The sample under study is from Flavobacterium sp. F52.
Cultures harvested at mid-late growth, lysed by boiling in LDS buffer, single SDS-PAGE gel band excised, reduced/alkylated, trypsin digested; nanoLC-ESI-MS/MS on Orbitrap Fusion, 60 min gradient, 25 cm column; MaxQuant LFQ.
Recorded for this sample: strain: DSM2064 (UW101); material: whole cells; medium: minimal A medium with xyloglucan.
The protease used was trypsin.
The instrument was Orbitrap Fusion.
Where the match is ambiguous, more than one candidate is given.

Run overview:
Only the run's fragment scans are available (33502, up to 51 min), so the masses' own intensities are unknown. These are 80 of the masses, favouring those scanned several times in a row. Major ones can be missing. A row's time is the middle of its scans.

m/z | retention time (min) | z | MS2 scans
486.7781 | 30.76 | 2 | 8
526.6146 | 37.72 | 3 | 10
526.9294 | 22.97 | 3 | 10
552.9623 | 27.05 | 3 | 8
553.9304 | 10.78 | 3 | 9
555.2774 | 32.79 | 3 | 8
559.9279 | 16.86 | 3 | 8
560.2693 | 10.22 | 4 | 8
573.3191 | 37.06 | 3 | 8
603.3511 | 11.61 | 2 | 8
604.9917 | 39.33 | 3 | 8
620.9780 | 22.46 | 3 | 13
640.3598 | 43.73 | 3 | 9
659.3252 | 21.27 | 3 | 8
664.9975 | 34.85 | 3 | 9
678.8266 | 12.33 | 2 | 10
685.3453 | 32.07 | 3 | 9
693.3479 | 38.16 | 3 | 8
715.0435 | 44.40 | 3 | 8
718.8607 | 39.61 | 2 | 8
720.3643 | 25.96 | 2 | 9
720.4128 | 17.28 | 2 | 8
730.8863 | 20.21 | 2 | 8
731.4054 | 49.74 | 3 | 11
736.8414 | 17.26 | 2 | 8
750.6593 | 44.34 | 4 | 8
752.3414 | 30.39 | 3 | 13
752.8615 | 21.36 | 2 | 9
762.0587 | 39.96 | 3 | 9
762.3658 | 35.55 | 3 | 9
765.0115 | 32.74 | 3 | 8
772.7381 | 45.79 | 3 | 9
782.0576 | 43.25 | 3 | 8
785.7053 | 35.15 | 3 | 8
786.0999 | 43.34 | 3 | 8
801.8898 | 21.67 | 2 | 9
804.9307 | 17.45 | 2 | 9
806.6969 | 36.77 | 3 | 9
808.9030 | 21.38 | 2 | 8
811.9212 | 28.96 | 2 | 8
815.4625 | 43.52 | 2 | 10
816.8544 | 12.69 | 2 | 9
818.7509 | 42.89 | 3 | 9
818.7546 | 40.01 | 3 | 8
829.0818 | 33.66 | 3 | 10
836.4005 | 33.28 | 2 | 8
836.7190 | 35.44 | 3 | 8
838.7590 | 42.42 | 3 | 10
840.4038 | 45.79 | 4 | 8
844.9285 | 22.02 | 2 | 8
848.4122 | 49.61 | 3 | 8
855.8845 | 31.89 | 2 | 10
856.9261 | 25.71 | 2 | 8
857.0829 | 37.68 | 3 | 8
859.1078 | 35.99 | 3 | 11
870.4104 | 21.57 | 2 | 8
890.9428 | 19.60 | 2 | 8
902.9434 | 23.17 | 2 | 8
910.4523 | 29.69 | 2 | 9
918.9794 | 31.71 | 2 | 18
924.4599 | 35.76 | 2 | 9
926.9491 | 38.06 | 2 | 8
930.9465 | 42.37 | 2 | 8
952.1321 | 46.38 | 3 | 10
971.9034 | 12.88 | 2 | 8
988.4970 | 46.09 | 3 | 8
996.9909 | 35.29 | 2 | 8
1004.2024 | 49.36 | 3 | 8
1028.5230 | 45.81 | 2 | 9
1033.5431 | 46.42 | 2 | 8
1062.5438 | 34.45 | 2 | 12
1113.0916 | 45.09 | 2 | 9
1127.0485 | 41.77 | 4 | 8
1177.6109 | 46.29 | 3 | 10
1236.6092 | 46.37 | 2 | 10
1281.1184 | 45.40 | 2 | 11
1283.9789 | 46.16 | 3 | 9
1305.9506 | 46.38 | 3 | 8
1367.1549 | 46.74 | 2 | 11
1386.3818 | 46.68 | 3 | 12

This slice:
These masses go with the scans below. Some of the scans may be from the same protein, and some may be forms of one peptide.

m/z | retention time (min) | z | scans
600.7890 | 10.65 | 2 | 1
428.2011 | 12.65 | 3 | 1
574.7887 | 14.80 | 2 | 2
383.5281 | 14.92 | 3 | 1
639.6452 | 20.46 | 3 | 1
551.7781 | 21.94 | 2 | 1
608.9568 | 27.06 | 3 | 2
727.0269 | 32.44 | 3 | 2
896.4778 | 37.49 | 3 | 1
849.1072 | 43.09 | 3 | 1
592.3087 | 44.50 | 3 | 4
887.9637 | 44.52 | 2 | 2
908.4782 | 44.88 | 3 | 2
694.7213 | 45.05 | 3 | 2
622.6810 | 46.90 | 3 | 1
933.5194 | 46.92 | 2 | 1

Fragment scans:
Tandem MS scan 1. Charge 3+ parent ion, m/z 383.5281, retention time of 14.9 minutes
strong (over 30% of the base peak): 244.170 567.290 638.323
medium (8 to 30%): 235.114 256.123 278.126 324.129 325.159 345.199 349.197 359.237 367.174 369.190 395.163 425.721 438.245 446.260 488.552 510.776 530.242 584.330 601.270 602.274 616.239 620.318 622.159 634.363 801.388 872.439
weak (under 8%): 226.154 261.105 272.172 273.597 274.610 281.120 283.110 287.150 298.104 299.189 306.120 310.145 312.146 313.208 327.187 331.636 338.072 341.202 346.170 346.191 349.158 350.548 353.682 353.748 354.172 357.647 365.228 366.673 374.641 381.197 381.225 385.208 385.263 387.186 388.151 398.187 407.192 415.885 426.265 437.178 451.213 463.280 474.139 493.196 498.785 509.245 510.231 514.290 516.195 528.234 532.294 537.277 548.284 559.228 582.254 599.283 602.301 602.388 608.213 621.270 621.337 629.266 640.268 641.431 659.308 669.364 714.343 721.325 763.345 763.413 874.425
What each peak is: 244.170 y_2 +PK | 381.225 y_3 +H | 438.245 y_4 +G | 567.290 y_5 +E | 638.323 y_6 +A | 801.388 y_7 +Y | 872.439 y_8 +A | 226.154 y_2-18 | 620.318 y_6-18 | 306.120 internal EGH-18 | 324.129 internal EGH
Best hit: YLAYAEGHPK
Reliability: very high

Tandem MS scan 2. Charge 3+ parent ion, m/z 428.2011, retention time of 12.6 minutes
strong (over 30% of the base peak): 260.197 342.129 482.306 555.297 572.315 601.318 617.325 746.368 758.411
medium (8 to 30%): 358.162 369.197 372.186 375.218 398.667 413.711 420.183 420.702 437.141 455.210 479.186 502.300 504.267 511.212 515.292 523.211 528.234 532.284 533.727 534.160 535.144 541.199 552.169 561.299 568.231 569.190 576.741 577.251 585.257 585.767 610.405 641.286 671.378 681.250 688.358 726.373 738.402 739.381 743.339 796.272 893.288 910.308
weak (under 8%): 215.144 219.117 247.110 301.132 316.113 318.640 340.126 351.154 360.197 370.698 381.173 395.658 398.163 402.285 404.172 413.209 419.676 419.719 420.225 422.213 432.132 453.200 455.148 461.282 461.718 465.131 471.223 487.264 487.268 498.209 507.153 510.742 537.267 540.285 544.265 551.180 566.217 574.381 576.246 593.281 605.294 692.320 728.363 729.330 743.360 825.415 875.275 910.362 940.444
What each peak is: 260.197 y_2 +IK | 375.218 y_3 +D | 504.267 y_4 +E | 601.318 y_5 +P | 825.415 y_7 +SH | 413.209 y_7^2+ | 940.444 y_8 +D | 528.234 y_9^2+ +D | 585.257 y_10^2+ +N | 461.718 y_8-18^2+ | 576.246 y_10-18^2+ | 576.741 y_10-17^2+
Best hit: LNDDSHPEDIK
Reliability: very high

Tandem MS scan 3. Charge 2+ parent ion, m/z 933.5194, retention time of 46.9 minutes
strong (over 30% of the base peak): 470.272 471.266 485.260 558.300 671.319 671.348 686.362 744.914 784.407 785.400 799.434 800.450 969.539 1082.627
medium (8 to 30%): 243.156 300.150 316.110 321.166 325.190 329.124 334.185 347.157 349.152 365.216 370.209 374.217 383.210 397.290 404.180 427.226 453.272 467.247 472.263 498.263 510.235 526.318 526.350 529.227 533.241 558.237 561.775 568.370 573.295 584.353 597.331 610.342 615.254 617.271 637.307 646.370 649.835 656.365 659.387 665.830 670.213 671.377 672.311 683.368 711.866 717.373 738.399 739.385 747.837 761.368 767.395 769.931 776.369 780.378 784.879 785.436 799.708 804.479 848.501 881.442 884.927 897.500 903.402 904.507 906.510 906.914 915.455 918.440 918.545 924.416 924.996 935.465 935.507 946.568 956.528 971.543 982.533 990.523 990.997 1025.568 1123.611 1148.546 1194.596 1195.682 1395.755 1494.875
What each peak is: 374.217 y_3 +AQR | 471.266 y_4 +P | 558.300 y_5 +S | 686.362 y_6 +Q | 799.434 y_7 +L | 969.539 y_9 +GL | 1082.627 y_10 +I | 1494.875 y_14 | 804.479 y_15^2+ +L | 485.260 b_4 | 671.319 b_6 +GE | 784.407 b_7 +I | 897.500 b_8 +I | 1395.755 b_13 | 467.247 b_4-18 | 924.996 precursor-17^2+
Best hit: EELIGEIIGLLQSPAQR
Reliability: very high
Protein: Large ribosomal subunit protein uL10 (rplJ, A0A1G5K907, Flavobacterium anhuiense)

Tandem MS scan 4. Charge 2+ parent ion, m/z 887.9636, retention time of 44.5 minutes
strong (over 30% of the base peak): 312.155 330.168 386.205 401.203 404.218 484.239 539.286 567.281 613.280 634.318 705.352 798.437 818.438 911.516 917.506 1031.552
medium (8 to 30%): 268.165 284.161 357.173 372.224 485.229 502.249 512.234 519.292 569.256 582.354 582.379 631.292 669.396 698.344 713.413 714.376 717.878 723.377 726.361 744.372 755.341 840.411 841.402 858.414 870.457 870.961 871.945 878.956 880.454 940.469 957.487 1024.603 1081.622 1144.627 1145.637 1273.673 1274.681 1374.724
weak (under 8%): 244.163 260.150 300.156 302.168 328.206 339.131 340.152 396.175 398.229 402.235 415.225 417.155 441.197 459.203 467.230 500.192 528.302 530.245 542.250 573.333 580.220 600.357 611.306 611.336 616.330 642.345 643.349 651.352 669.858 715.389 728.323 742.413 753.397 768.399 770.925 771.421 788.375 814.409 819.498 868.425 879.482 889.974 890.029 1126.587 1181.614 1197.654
What each peak is: 244.163 y_2 +PK | 372.224 y_3 +Q | 519.292 y_4 +F | 634.318 y_5 +D | 705.352 y_6 +A | 818.438 y_7 +L | 917.506 y_8 +V | 1031.552 y_9 +N | 1144.627 y_10 +L | 1273.673 y_11 +E | 1374.724 y_12 +T | 723.377 y_13^2+ +A | 330.168 b_3 +DTL | 401.203 b_4 +A | 502.249 b_5 +T | 631.292 b_6 +E | 744.372 b_7 +L | 858.414 b_8 +N | 957.487 b_9 +V | 714.376 y_13-18^2+ | 770.925 y_14-18^2+ | 771.421 y_14-17^2+ | 312.155 b_3-18 | 484.239 b_5-18 | 613.280 b_6-18 | 726.361 b_7-18 | 840.411 b_8-18 | 841.402 b_8-17 | 940.469 b_9-17 | 302.168 a_3 | 878.956 precursor-18^2+ | 300.156 internal LAD | 357.173 internal ELN | 1274.681 y_11 isotope
Best hit: DTLATELNVLADFQPK
Reliability: very high

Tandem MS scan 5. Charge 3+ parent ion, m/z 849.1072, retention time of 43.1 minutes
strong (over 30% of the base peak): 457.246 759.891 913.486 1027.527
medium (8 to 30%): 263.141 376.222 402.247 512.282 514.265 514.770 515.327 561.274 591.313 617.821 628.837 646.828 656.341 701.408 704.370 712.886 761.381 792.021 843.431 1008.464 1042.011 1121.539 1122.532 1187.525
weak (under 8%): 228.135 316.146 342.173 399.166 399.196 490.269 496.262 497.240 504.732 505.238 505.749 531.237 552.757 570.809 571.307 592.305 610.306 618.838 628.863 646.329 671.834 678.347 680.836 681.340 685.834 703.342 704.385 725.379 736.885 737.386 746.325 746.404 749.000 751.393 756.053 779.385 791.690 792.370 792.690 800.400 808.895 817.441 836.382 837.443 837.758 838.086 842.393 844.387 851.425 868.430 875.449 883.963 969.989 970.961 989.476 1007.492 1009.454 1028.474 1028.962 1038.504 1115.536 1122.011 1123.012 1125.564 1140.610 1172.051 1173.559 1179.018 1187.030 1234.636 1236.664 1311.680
What each peak is: no assignments
Best hit: not identified
A peptide near this m/z would explain some peaks: YVINTSTNNIIGNINPDWIGGIR, charge 3, m/z 848.78; its peaks: 263.141 b_2 | 376.222 b_3 | 402.247 y_4 | 490.269 b_4 | 515.327 y_5 | 591.313 b_5 | 678.347 b_6 | 701.408 y_6 | 913.486 y_8 | 1027.527 y_9 | 1140.610 y_10 | 1311.680 y_12

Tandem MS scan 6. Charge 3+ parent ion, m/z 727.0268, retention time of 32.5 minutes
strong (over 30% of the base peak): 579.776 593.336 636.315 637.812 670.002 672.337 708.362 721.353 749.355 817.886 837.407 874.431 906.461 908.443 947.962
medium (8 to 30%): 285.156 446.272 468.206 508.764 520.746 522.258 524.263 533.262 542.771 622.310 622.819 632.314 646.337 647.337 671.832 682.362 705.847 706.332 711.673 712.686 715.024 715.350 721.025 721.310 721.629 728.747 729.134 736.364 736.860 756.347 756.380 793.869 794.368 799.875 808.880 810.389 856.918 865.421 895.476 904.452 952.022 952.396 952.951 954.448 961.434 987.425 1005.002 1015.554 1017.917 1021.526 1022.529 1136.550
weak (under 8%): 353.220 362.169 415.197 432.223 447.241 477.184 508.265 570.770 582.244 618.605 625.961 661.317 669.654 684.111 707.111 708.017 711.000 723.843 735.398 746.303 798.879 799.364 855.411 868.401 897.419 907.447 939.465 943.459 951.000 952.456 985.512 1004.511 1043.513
What each peak is: 446.272 y_4 | 593.336 y_5 +F | 708.362 y_6 +D | 837.407 y_7 +E | 908.443 y_8 +A | 1021.526 y_9 +L | 1136.550 y_10 +D | 705.847 y_12^2+ +HH | 749.355 y_13^2+ +S | 817.886 y_14^2+ +H | 874.431 y_15^2+ +L | 947.962 y_16^2+ +F | 632.314 y_16^3+ | 1004.511 y_17^2+ +L | 670.002 y_17^3+ | 708.017 y_18^3+ +N | 285.156 b_3 +GNL | 432.223 b_4 +F | 682.362 b_6 +LH | 906.461 b_8 +SH | 1043.513 b_9 +H | 522.258 b_9^2+ | 579.776 b_10^2+ +D | 636.315 b_11^2+ +L | 671.832 b_12^2+ +A | 736.364 b_13^2+ +E | 793.869 b_14^2+ +D | 952.456 b_17^2+ +FGI | 808.880 y_14-18^2+ | 865.421 y_15-18^2+ | 939.465 y_16-17^2+ | 415.197 b_4-17 | 570.770 b_10-18^2+ | 943.459 b_17-18^2+ | 721.025 precursor-18^3+ | 721.353 precursor-17^3+ | 477.184 internal SHHD | 672.337 b_12^2+ isotope | 794.368 b_14^2+ isotope | 952.951 b_17^2+ isotope
Best hit: GNLFLHSHHDLAEDFGITR
Reliability: very high

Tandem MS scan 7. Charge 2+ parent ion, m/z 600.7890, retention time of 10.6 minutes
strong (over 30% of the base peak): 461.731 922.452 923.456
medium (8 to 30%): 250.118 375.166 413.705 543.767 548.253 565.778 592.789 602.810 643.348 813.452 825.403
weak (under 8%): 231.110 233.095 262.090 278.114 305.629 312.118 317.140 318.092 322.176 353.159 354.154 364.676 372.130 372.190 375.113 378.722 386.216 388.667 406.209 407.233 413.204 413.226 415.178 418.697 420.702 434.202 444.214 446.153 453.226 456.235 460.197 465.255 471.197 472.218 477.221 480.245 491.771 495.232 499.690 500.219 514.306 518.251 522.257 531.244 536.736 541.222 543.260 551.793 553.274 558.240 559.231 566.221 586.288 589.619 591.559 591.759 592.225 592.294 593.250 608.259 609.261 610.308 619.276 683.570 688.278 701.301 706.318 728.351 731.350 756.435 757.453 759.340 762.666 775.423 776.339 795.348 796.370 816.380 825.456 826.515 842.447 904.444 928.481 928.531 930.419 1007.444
What each peak is: no assignments
Best hit: no peptide assigned
A peptide near this m/z would explain some peaks: NYPPGQHGMAK, charge 2, m/z 600.28; its peaks: 278.114 b_2 | 375.166 b_3 | 406.209 y_4 | 472.218 b_4 | 728.351 y_7 | 825.403 y_8 | 922.452 y_9

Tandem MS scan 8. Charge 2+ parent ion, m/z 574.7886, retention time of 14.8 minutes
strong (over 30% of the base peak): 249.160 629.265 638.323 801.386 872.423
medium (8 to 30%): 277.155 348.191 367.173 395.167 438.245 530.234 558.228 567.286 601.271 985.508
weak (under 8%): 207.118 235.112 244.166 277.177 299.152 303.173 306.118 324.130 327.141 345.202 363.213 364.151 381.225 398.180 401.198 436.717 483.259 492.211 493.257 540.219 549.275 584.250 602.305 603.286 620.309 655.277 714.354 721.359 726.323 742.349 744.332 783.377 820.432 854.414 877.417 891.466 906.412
The same neutral mass as scan 1, in a different charge state and at about the same time. Shared peaks include scan 1's y_2, y_3, y_4, y_5, y_6, y_7 and y_8.
What each peak is: 244.166 y_2 +PK | 381.225 y_3 +H | 438.245 y_4 +G | 567.286 y_5 +E | 638.323 y_6 +A | 801.386 y_7 +Y | 401.198 y_7^2+ | 872.423 y_8 +A | 436.717 y_8^2+ | 985.508 y_9 +L | 493.257 y_9^2+ | 277.155 b_2 +YL | 348.191 b_3 +A | 363.213 y_3-18 | 549.275 y_5-18 | 620.309 y_6-18 | 783.377 y_7-18 | 854.414 y_8-18 | 249.160 a_2 | 306.118 internal EGH-18 | 324.130 internal EGH | 364.151 internal YAE | 395.167 internal AEGH
Best hit: YLAYAEGHPK
Reliability: very high

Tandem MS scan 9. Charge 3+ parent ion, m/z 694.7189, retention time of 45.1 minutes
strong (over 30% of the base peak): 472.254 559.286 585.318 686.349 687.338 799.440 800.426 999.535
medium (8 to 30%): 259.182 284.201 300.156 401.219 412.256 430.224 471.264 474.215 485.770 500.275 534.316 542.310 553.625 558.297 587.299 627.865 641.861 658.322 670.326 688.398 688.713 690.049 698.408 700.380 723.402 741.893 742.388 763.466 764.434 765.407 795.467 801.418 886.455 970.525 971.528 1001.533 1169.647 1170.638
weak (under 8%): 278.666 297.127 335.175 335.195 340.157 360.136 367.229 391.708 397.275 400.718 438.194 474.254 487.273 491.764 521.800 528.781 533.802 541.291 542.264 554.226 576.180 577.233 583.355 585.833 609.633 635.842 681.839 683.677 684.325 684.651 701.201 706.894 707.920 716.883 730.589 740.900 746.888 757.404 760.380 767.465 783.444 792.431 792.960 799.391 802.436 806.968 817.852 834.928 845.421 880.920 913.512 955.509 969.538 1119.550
What each peak is: 472.254 y_4 | 559.286 y_5 +S | 687.338 y_6 +Q | 800.426 y_7 +L | 400.718 y_7^2+ | 913.512 y_8 +L | 970.525 y_9 +G | 485.770 y_9^2+ | 542.310 y_10^2+ +I | 474.215 b_4 | 587.299 b_5 +L | 700.380 b_6 +I | 757.404 b_7 +G | 886.455 b_8 +E | 999.535 b_9 +I | 500.275 b_9^2+ | 1169.647 b_11 +IG | 585.318 b_11^2+ | 641.861 b_12^2+ +L | 698.408 b_13^2+ +L | 542.264 y_5-17 | 670.326 y_6-17 | 335.175 y_6-18^2+ | 391.708 y_7-18^2+ | 533.802 y_10-17^2+ | 491.764 b_9-17^2+ | 688.713 precursor-18^3+ | 300.156 internal IGE | 412.256 internal GLLQ
Best hit: SKEELIGEIIGLLQSPAQ(deam)R
Reliability: high
Protein: Large ribosomal subunit protein uL10 (rplJ, A0A1G5K907, Flavobacterium anhuiense)

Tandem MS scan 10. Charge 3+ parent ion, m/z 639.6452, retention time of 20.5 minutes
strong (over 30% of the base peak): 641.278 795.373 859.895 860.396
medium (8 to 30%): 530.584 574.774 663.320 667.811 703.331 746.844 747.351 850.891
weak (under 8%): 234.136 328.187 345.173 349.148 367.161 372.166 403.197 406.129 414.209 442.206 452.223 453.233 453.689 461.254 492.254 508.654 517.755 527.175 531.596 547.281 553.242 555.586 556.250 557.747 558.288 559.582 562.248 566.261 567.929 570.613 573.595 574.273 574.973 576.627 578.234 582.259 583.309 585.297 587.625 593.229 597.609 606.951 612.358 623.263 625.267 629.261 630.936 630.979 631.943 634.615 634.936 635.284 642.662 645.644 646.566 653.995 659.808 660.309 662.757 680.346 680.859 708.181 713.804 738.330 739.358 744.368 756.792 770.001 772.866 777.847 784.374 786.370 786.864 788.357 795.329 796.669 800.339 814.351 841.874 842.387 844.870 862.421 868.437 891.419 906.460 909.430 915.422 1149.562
What each peak is: 452.223 y_3 +NYR | 566.261 y_4 +N | 663.320 y_5 +P | 453.233 y_7^2+ +NK | 517.755 y_8^2+ +E | 574.774 y_9^2+ +N | 667.811 y_10^2+ +W | 703.331 y_11^2+ +A | 746.844 y_12^2+ +S | 795.373 y_13^2+ +P | 530.584 y_13^3+ | 859.895 y_14^2+ +E | 573.595 y_14^3+ | 909.430 y_15^2+ +V | 328.187 b_3 +VVE | 583.309 b_6 +PSA | 738.330 y_12-17^2+ | 786.370 y_13-18^2+ | 786.864 y_13-17^2+ | 850.891 y_14-18^2+ | 372.166 internal AWN | 442.206 internal PSAW | 556.250 internal PSAWN | 747.351 y_12^2+ isotope | 860.396 y_14^2+ isotope
Best hit: VVEPSAWNENKPNNYR
Reliability: very high

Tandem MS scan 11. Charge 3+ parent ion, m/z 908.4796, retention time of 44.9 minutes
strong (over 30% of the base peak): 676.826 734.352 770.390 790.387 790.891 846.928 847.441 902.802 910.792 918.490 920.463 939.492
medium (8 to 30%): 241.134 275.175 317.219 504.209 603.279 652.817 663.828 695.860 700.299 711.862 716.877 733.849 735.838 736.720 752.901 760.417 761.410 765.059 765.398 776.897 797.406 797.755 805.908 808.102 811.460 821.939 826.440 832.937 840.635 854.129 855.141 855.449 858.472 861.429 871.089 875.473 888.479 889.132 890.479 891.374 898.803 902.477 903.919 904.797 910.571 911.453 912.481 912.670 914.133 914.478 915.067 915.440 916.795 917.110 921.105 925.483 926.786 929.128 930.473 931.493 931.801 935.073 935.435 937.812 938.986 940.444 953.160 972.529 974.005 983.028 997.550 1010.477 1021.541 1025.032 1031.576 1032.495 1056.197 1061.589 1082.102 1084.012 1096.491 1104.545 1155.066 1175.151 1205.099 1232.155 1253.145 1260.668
What each peak is: 317.219 y_3 +IGK | 760.417 y_7 | 847.441 y_8 +S | 918.490 y_9 +A | 1031.576 y_10 +L | 811.460 y_15^2+ | 1175.151 y_21^2+ | 1232.155 y_22^2+ +N | 854.129 y_23^3+ +P | 504.209 b_4 | 603.279 b_5 +V | 676.826 b_11^2+ | 733.849 b_12^2+ +N | 790.387 b_13^2+ +L | 846.928 b_14^2+ +L | 938.986 b_16^2+ +LA | 1260.668 b_22^2+ | 930.473 b_16-17^2+ | 974.005 b_17-17^2+ | 902.477 precursor-18^3+ | 902.802 precursor-17^3+ | 734.352 b_12^2+ isotope | 790.891 b_13^2+ isotope | 939.492 b_16^2+ isotope
Best hit: YPNEVQEELLHNLLLASENTVIGK
Reliability: very high

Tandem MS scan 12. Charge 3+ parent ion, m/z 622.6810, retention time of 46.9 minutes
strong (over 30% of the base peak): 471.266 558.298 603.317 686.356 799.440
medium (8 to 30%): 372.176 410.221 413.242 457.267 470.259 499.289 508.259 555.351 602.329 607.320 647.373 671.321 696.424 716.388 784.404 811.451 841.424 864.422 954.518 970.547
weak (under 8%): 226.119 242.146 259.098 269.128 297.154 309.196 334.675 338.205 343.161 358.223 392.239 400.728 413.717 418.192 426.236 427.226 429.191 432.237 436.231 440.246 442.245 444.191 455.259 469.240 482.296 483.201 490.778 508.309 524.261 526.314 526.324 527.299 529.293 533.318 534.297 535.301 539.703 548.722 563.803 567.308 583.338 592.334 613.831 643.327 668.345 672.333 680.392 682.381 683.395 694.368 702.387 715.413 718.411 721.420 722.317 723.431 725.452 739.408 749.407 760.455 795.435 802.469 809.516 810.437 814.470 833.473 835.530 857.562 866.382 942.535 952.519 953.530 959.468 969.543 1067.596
Same neutral mass as scan 3, at another charge and at about the same time. Shared peaks include that scan's b_6, b_7, y_4, y_5, y_6, y_7 and y_9.
What each peak is: 471.266 y_4 | 558.298 y_5 +S | 686.356 y_6 +Q | 799.440 y_7 +L | 969.543 y_9 +GL | 372.176 b_3 +EEL | 671.321 b_6 +IGE | 784.404 b_7 +I | 954.518 b_9 +IG | 1067.596 b_10 +L | 668.345 y_6-18 | 334.675 y_6-18^2+ | 952.519 y_9-17 | 682.381 y_13-18^2+ | 643.327 a_6 | 297.154 internal PAQ | 426.236 internal LQSP
Best hit: EELIGEIIGLLQSPAQR
Reliability: very high
Protein: Large ribosomal subunit protein uL10 (rplJ, A0A1G5K907, Flavobacterium anhuiense)

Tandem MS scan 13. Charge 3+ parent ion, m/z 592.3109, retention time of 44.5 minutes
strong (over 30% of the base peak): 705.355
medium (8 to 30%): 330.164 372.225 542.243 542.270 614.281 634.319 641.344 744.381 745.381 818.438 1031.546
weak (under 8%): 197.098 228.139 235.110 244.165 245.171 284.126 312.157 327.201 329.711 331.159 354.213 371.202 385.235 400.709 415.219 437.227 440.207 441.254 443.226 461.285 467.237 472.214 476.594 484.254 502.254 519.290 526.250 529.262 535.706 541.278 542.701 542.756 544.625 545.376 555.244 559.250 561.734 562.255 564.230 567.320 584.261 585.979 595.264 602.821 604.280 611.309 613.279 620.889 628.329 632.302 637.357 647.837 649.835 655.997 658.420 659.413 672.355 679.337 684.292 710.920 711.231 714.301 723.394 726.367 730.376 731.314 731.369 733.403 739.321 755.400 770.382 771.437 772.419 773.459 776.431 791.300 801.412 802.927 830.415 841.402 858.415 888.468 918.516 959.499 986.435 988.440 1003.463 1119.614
Same neutral mass as scan 4, at another charge and at about the same time. The peaks in common include that scan's y_2, y_3, y_4, y_5, y_6, y_7, y_9 and y_13^2+.
What each peak is: 244.165 y_2 +PK | 372.225 y_3 +Q | 519.290 y_4 +F | 634.319 y_5 +D | 705.355 y_6 +A | 818.438 y_7 +L | 1031.546 y_9 +NV | 723.394 y_13^2+ | 330.164 b_3 +DTL | 502.254 b_5 +AT | 744.381 b_7 +EL | 858.415 b_8 +N | 354.213 y_3-18 | 801.412 y_7-17 | 628.329 y_11-18^2+ | 312.157 b_3-18 | 613.279 b_6-18 | 726.367 b_7-18 | 841.402 b_8-17 | 327.201 internal LNV | 415.219 internal LATE
Best hit: DTLATELNVLADFQPK
Reliability: very high

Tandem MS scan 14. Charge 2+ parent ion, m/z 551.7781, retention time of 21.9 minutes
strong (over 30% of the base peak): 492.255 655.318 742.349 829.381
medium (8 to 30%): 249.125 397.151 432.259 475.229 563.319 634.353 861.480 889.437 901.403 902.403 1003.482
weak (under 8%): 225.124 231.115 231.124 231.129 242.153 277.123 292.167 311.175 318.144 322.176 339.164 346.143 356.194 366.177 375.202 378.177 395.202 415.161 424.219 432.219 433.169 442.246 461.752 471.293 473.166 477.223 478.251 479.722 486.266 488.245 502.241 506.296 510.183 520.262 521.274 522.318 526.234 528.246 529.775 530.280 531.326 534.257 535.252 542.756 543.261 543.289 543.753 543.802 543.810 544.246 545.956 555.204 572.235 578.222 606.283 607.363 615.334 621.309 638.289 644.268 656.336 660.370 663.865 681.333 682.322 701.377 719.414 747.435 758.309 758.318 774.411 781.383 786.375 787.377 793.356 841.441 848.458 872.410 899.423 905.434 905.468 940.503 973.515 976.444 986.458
What each peak is: 432.259 y_3 +WVK | 531.326 y_4 +V | 660.370 y_5 +E | 774.411 y_6 +N | 889.437 y_7 +D | 1003.482 y_8 +N | 502.241 y_8^2+ | 322.176 y_5-17^2+ | 872.410 y_7-17 | 986.458 y_8-17 | 555.204 b_5-17 | 543.261 precursor-17^2+
Best hit: VNDNEVWVK
Reliability: high

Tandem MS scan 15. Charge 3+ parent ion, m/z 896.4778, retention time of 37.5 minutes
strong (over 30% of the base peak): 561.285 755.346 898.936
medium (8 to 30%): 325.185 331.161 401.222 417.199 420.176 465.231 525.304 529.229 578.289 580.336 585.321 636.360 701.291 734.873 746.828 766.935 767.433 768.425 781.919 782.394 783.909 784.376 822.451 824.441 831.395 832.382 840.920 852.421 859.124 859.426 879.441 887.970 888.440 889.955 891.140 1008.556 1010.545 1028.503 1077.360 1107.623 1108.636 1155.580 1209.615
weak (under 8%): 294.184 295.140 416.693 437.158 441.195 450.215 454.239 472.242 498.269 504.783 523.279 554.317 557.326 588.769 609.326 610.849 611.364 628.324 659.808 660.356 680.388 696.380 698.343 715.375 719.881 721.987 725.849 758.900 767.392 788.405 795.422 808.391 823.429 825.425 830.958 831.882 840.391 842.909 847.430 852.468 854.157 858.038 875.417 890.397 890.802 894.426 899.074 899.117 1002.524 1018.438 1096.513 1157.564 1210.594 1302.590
What each peak is: 696.380 y_6 | 824.441 y_7 +Q | 1008.556 y_9 +IA | 504.783 y_9^2+ | 1107.623 y_10 +V | 554.317 y_10^2+ | 610.849 y_11^2+ +I | 766.935 y_15^2+ | 830.958 y_16^2+ +Q | 1010.545 y_19^2+ +YPV | 831.395 b_8 | 1155.580 b_11 +PVQ | 822.451 y_16-17^2+ | 890.802 precursor-17^3+ | 767.433 y_15^2+ isotope | 891.140 precursor-17^3+ isotope | 1108.636 y_10 isotope
Best hit: IPGNGTQYPVQPGASIVIAQNAINHK
Reliability: high

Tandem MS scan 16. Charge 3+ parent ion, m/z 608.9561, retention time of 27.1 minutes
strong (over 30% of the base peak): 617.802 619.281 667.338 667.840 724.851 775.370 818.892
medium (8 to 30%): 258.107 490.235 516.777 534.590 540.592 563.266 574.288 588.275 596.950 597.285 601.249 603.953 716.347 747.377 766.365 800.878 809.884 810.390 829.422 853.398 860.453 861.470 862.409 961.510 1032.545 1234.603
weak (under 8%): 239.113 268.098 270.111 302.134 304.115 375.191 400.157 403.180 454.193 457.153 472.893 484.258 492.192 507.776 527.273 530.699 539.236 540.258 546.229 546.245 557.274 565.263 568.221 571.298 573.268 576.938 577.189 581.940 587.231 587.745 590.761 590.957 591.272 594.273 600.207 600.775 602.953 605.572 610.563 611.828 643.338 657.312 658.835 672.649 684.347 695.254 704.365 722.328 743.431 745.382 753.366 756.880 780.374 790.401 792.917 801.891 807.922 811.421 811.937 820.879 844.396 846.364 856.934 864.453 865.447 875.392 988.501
What each peak is: 490.235 y_3 +WER | 619.281 y_4 +E | 747.377 y_5 +K | 860.453 y_6 +I | 961.510 y_7 +T | 1032.545 y_8 +A | 516.777 y_8^2+ | 574.288 y_9^2+ +D | 1234.603 y_10 +S | 617.802 y_10^2+ | 667.338 y_11^2+ +V | 724.851 y_12^2+ +D | 775.370 y_13^2+ +T | 818.892 y_14^2+ +S | 862.409 y_15^2+ +S | 492.192 b_5 | 766.365 y_13-18^2+ | 809.884 y_14-18^2+ | 853.398 y_15-18^2+ | 258.107 b_3-18 | 602.953 precursor-18^3+ | 302.134 internal DVS | 304.115 internal STD | 403.180 internal STDV | 573.268 internal KEWE | 667.840 y_11^2+ isotope | 810.390 y_14-18^2+ isotope
Best hit: TSSTDVSDATIKEWER
Reliability: very high

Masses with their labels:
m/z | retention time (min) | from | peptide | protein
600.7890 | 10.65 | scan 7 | not assigned | -
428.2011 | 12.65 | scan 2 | LNDDSHPEDIK | -
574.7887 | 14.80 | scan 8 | YLAYAEGHPK | -
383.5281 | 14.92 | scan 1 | YLAYAEGHPK | -
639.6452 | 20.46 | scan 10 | VVEPSAWNENKPNNYR | -
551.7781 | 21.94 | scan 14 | VNDNEVWVK | -
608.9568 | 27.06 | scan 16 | TSSTDVSDATIKEWER | -
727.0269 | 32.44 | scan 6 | GNLFLHSHHDLAEDFGITR | -
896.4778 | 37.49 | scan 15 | IPGNGTQYPVQPGASIVIAQNAINHK | -
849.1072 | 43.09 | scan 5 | not assigned | -
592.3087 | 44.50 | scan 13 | DTLATELNVLADFQPK | -
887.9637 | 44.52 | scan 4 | DTLATELNVLADFQPK | -
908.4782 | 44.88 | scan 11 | YPNEVQEELLHNLLLASENTVIGK | -
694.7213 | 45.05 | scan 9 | SKEELIGEIIGLLQSPAQ(deam)R | rplJ
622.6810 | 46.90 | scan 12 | EELIGEIIGLLQSPAQR | rplJ
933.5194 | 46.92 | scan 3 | EELIGEIIGLLQSPAQR | rplJ

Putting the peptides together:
- Scans 3, 9 and 12: 2 peptides of Large ribosomal subunit protein uL10 (rplJ, A0A1G5K907, Flavobacterium anhuiense). These scans cover residues 131-149 of its 166 residues.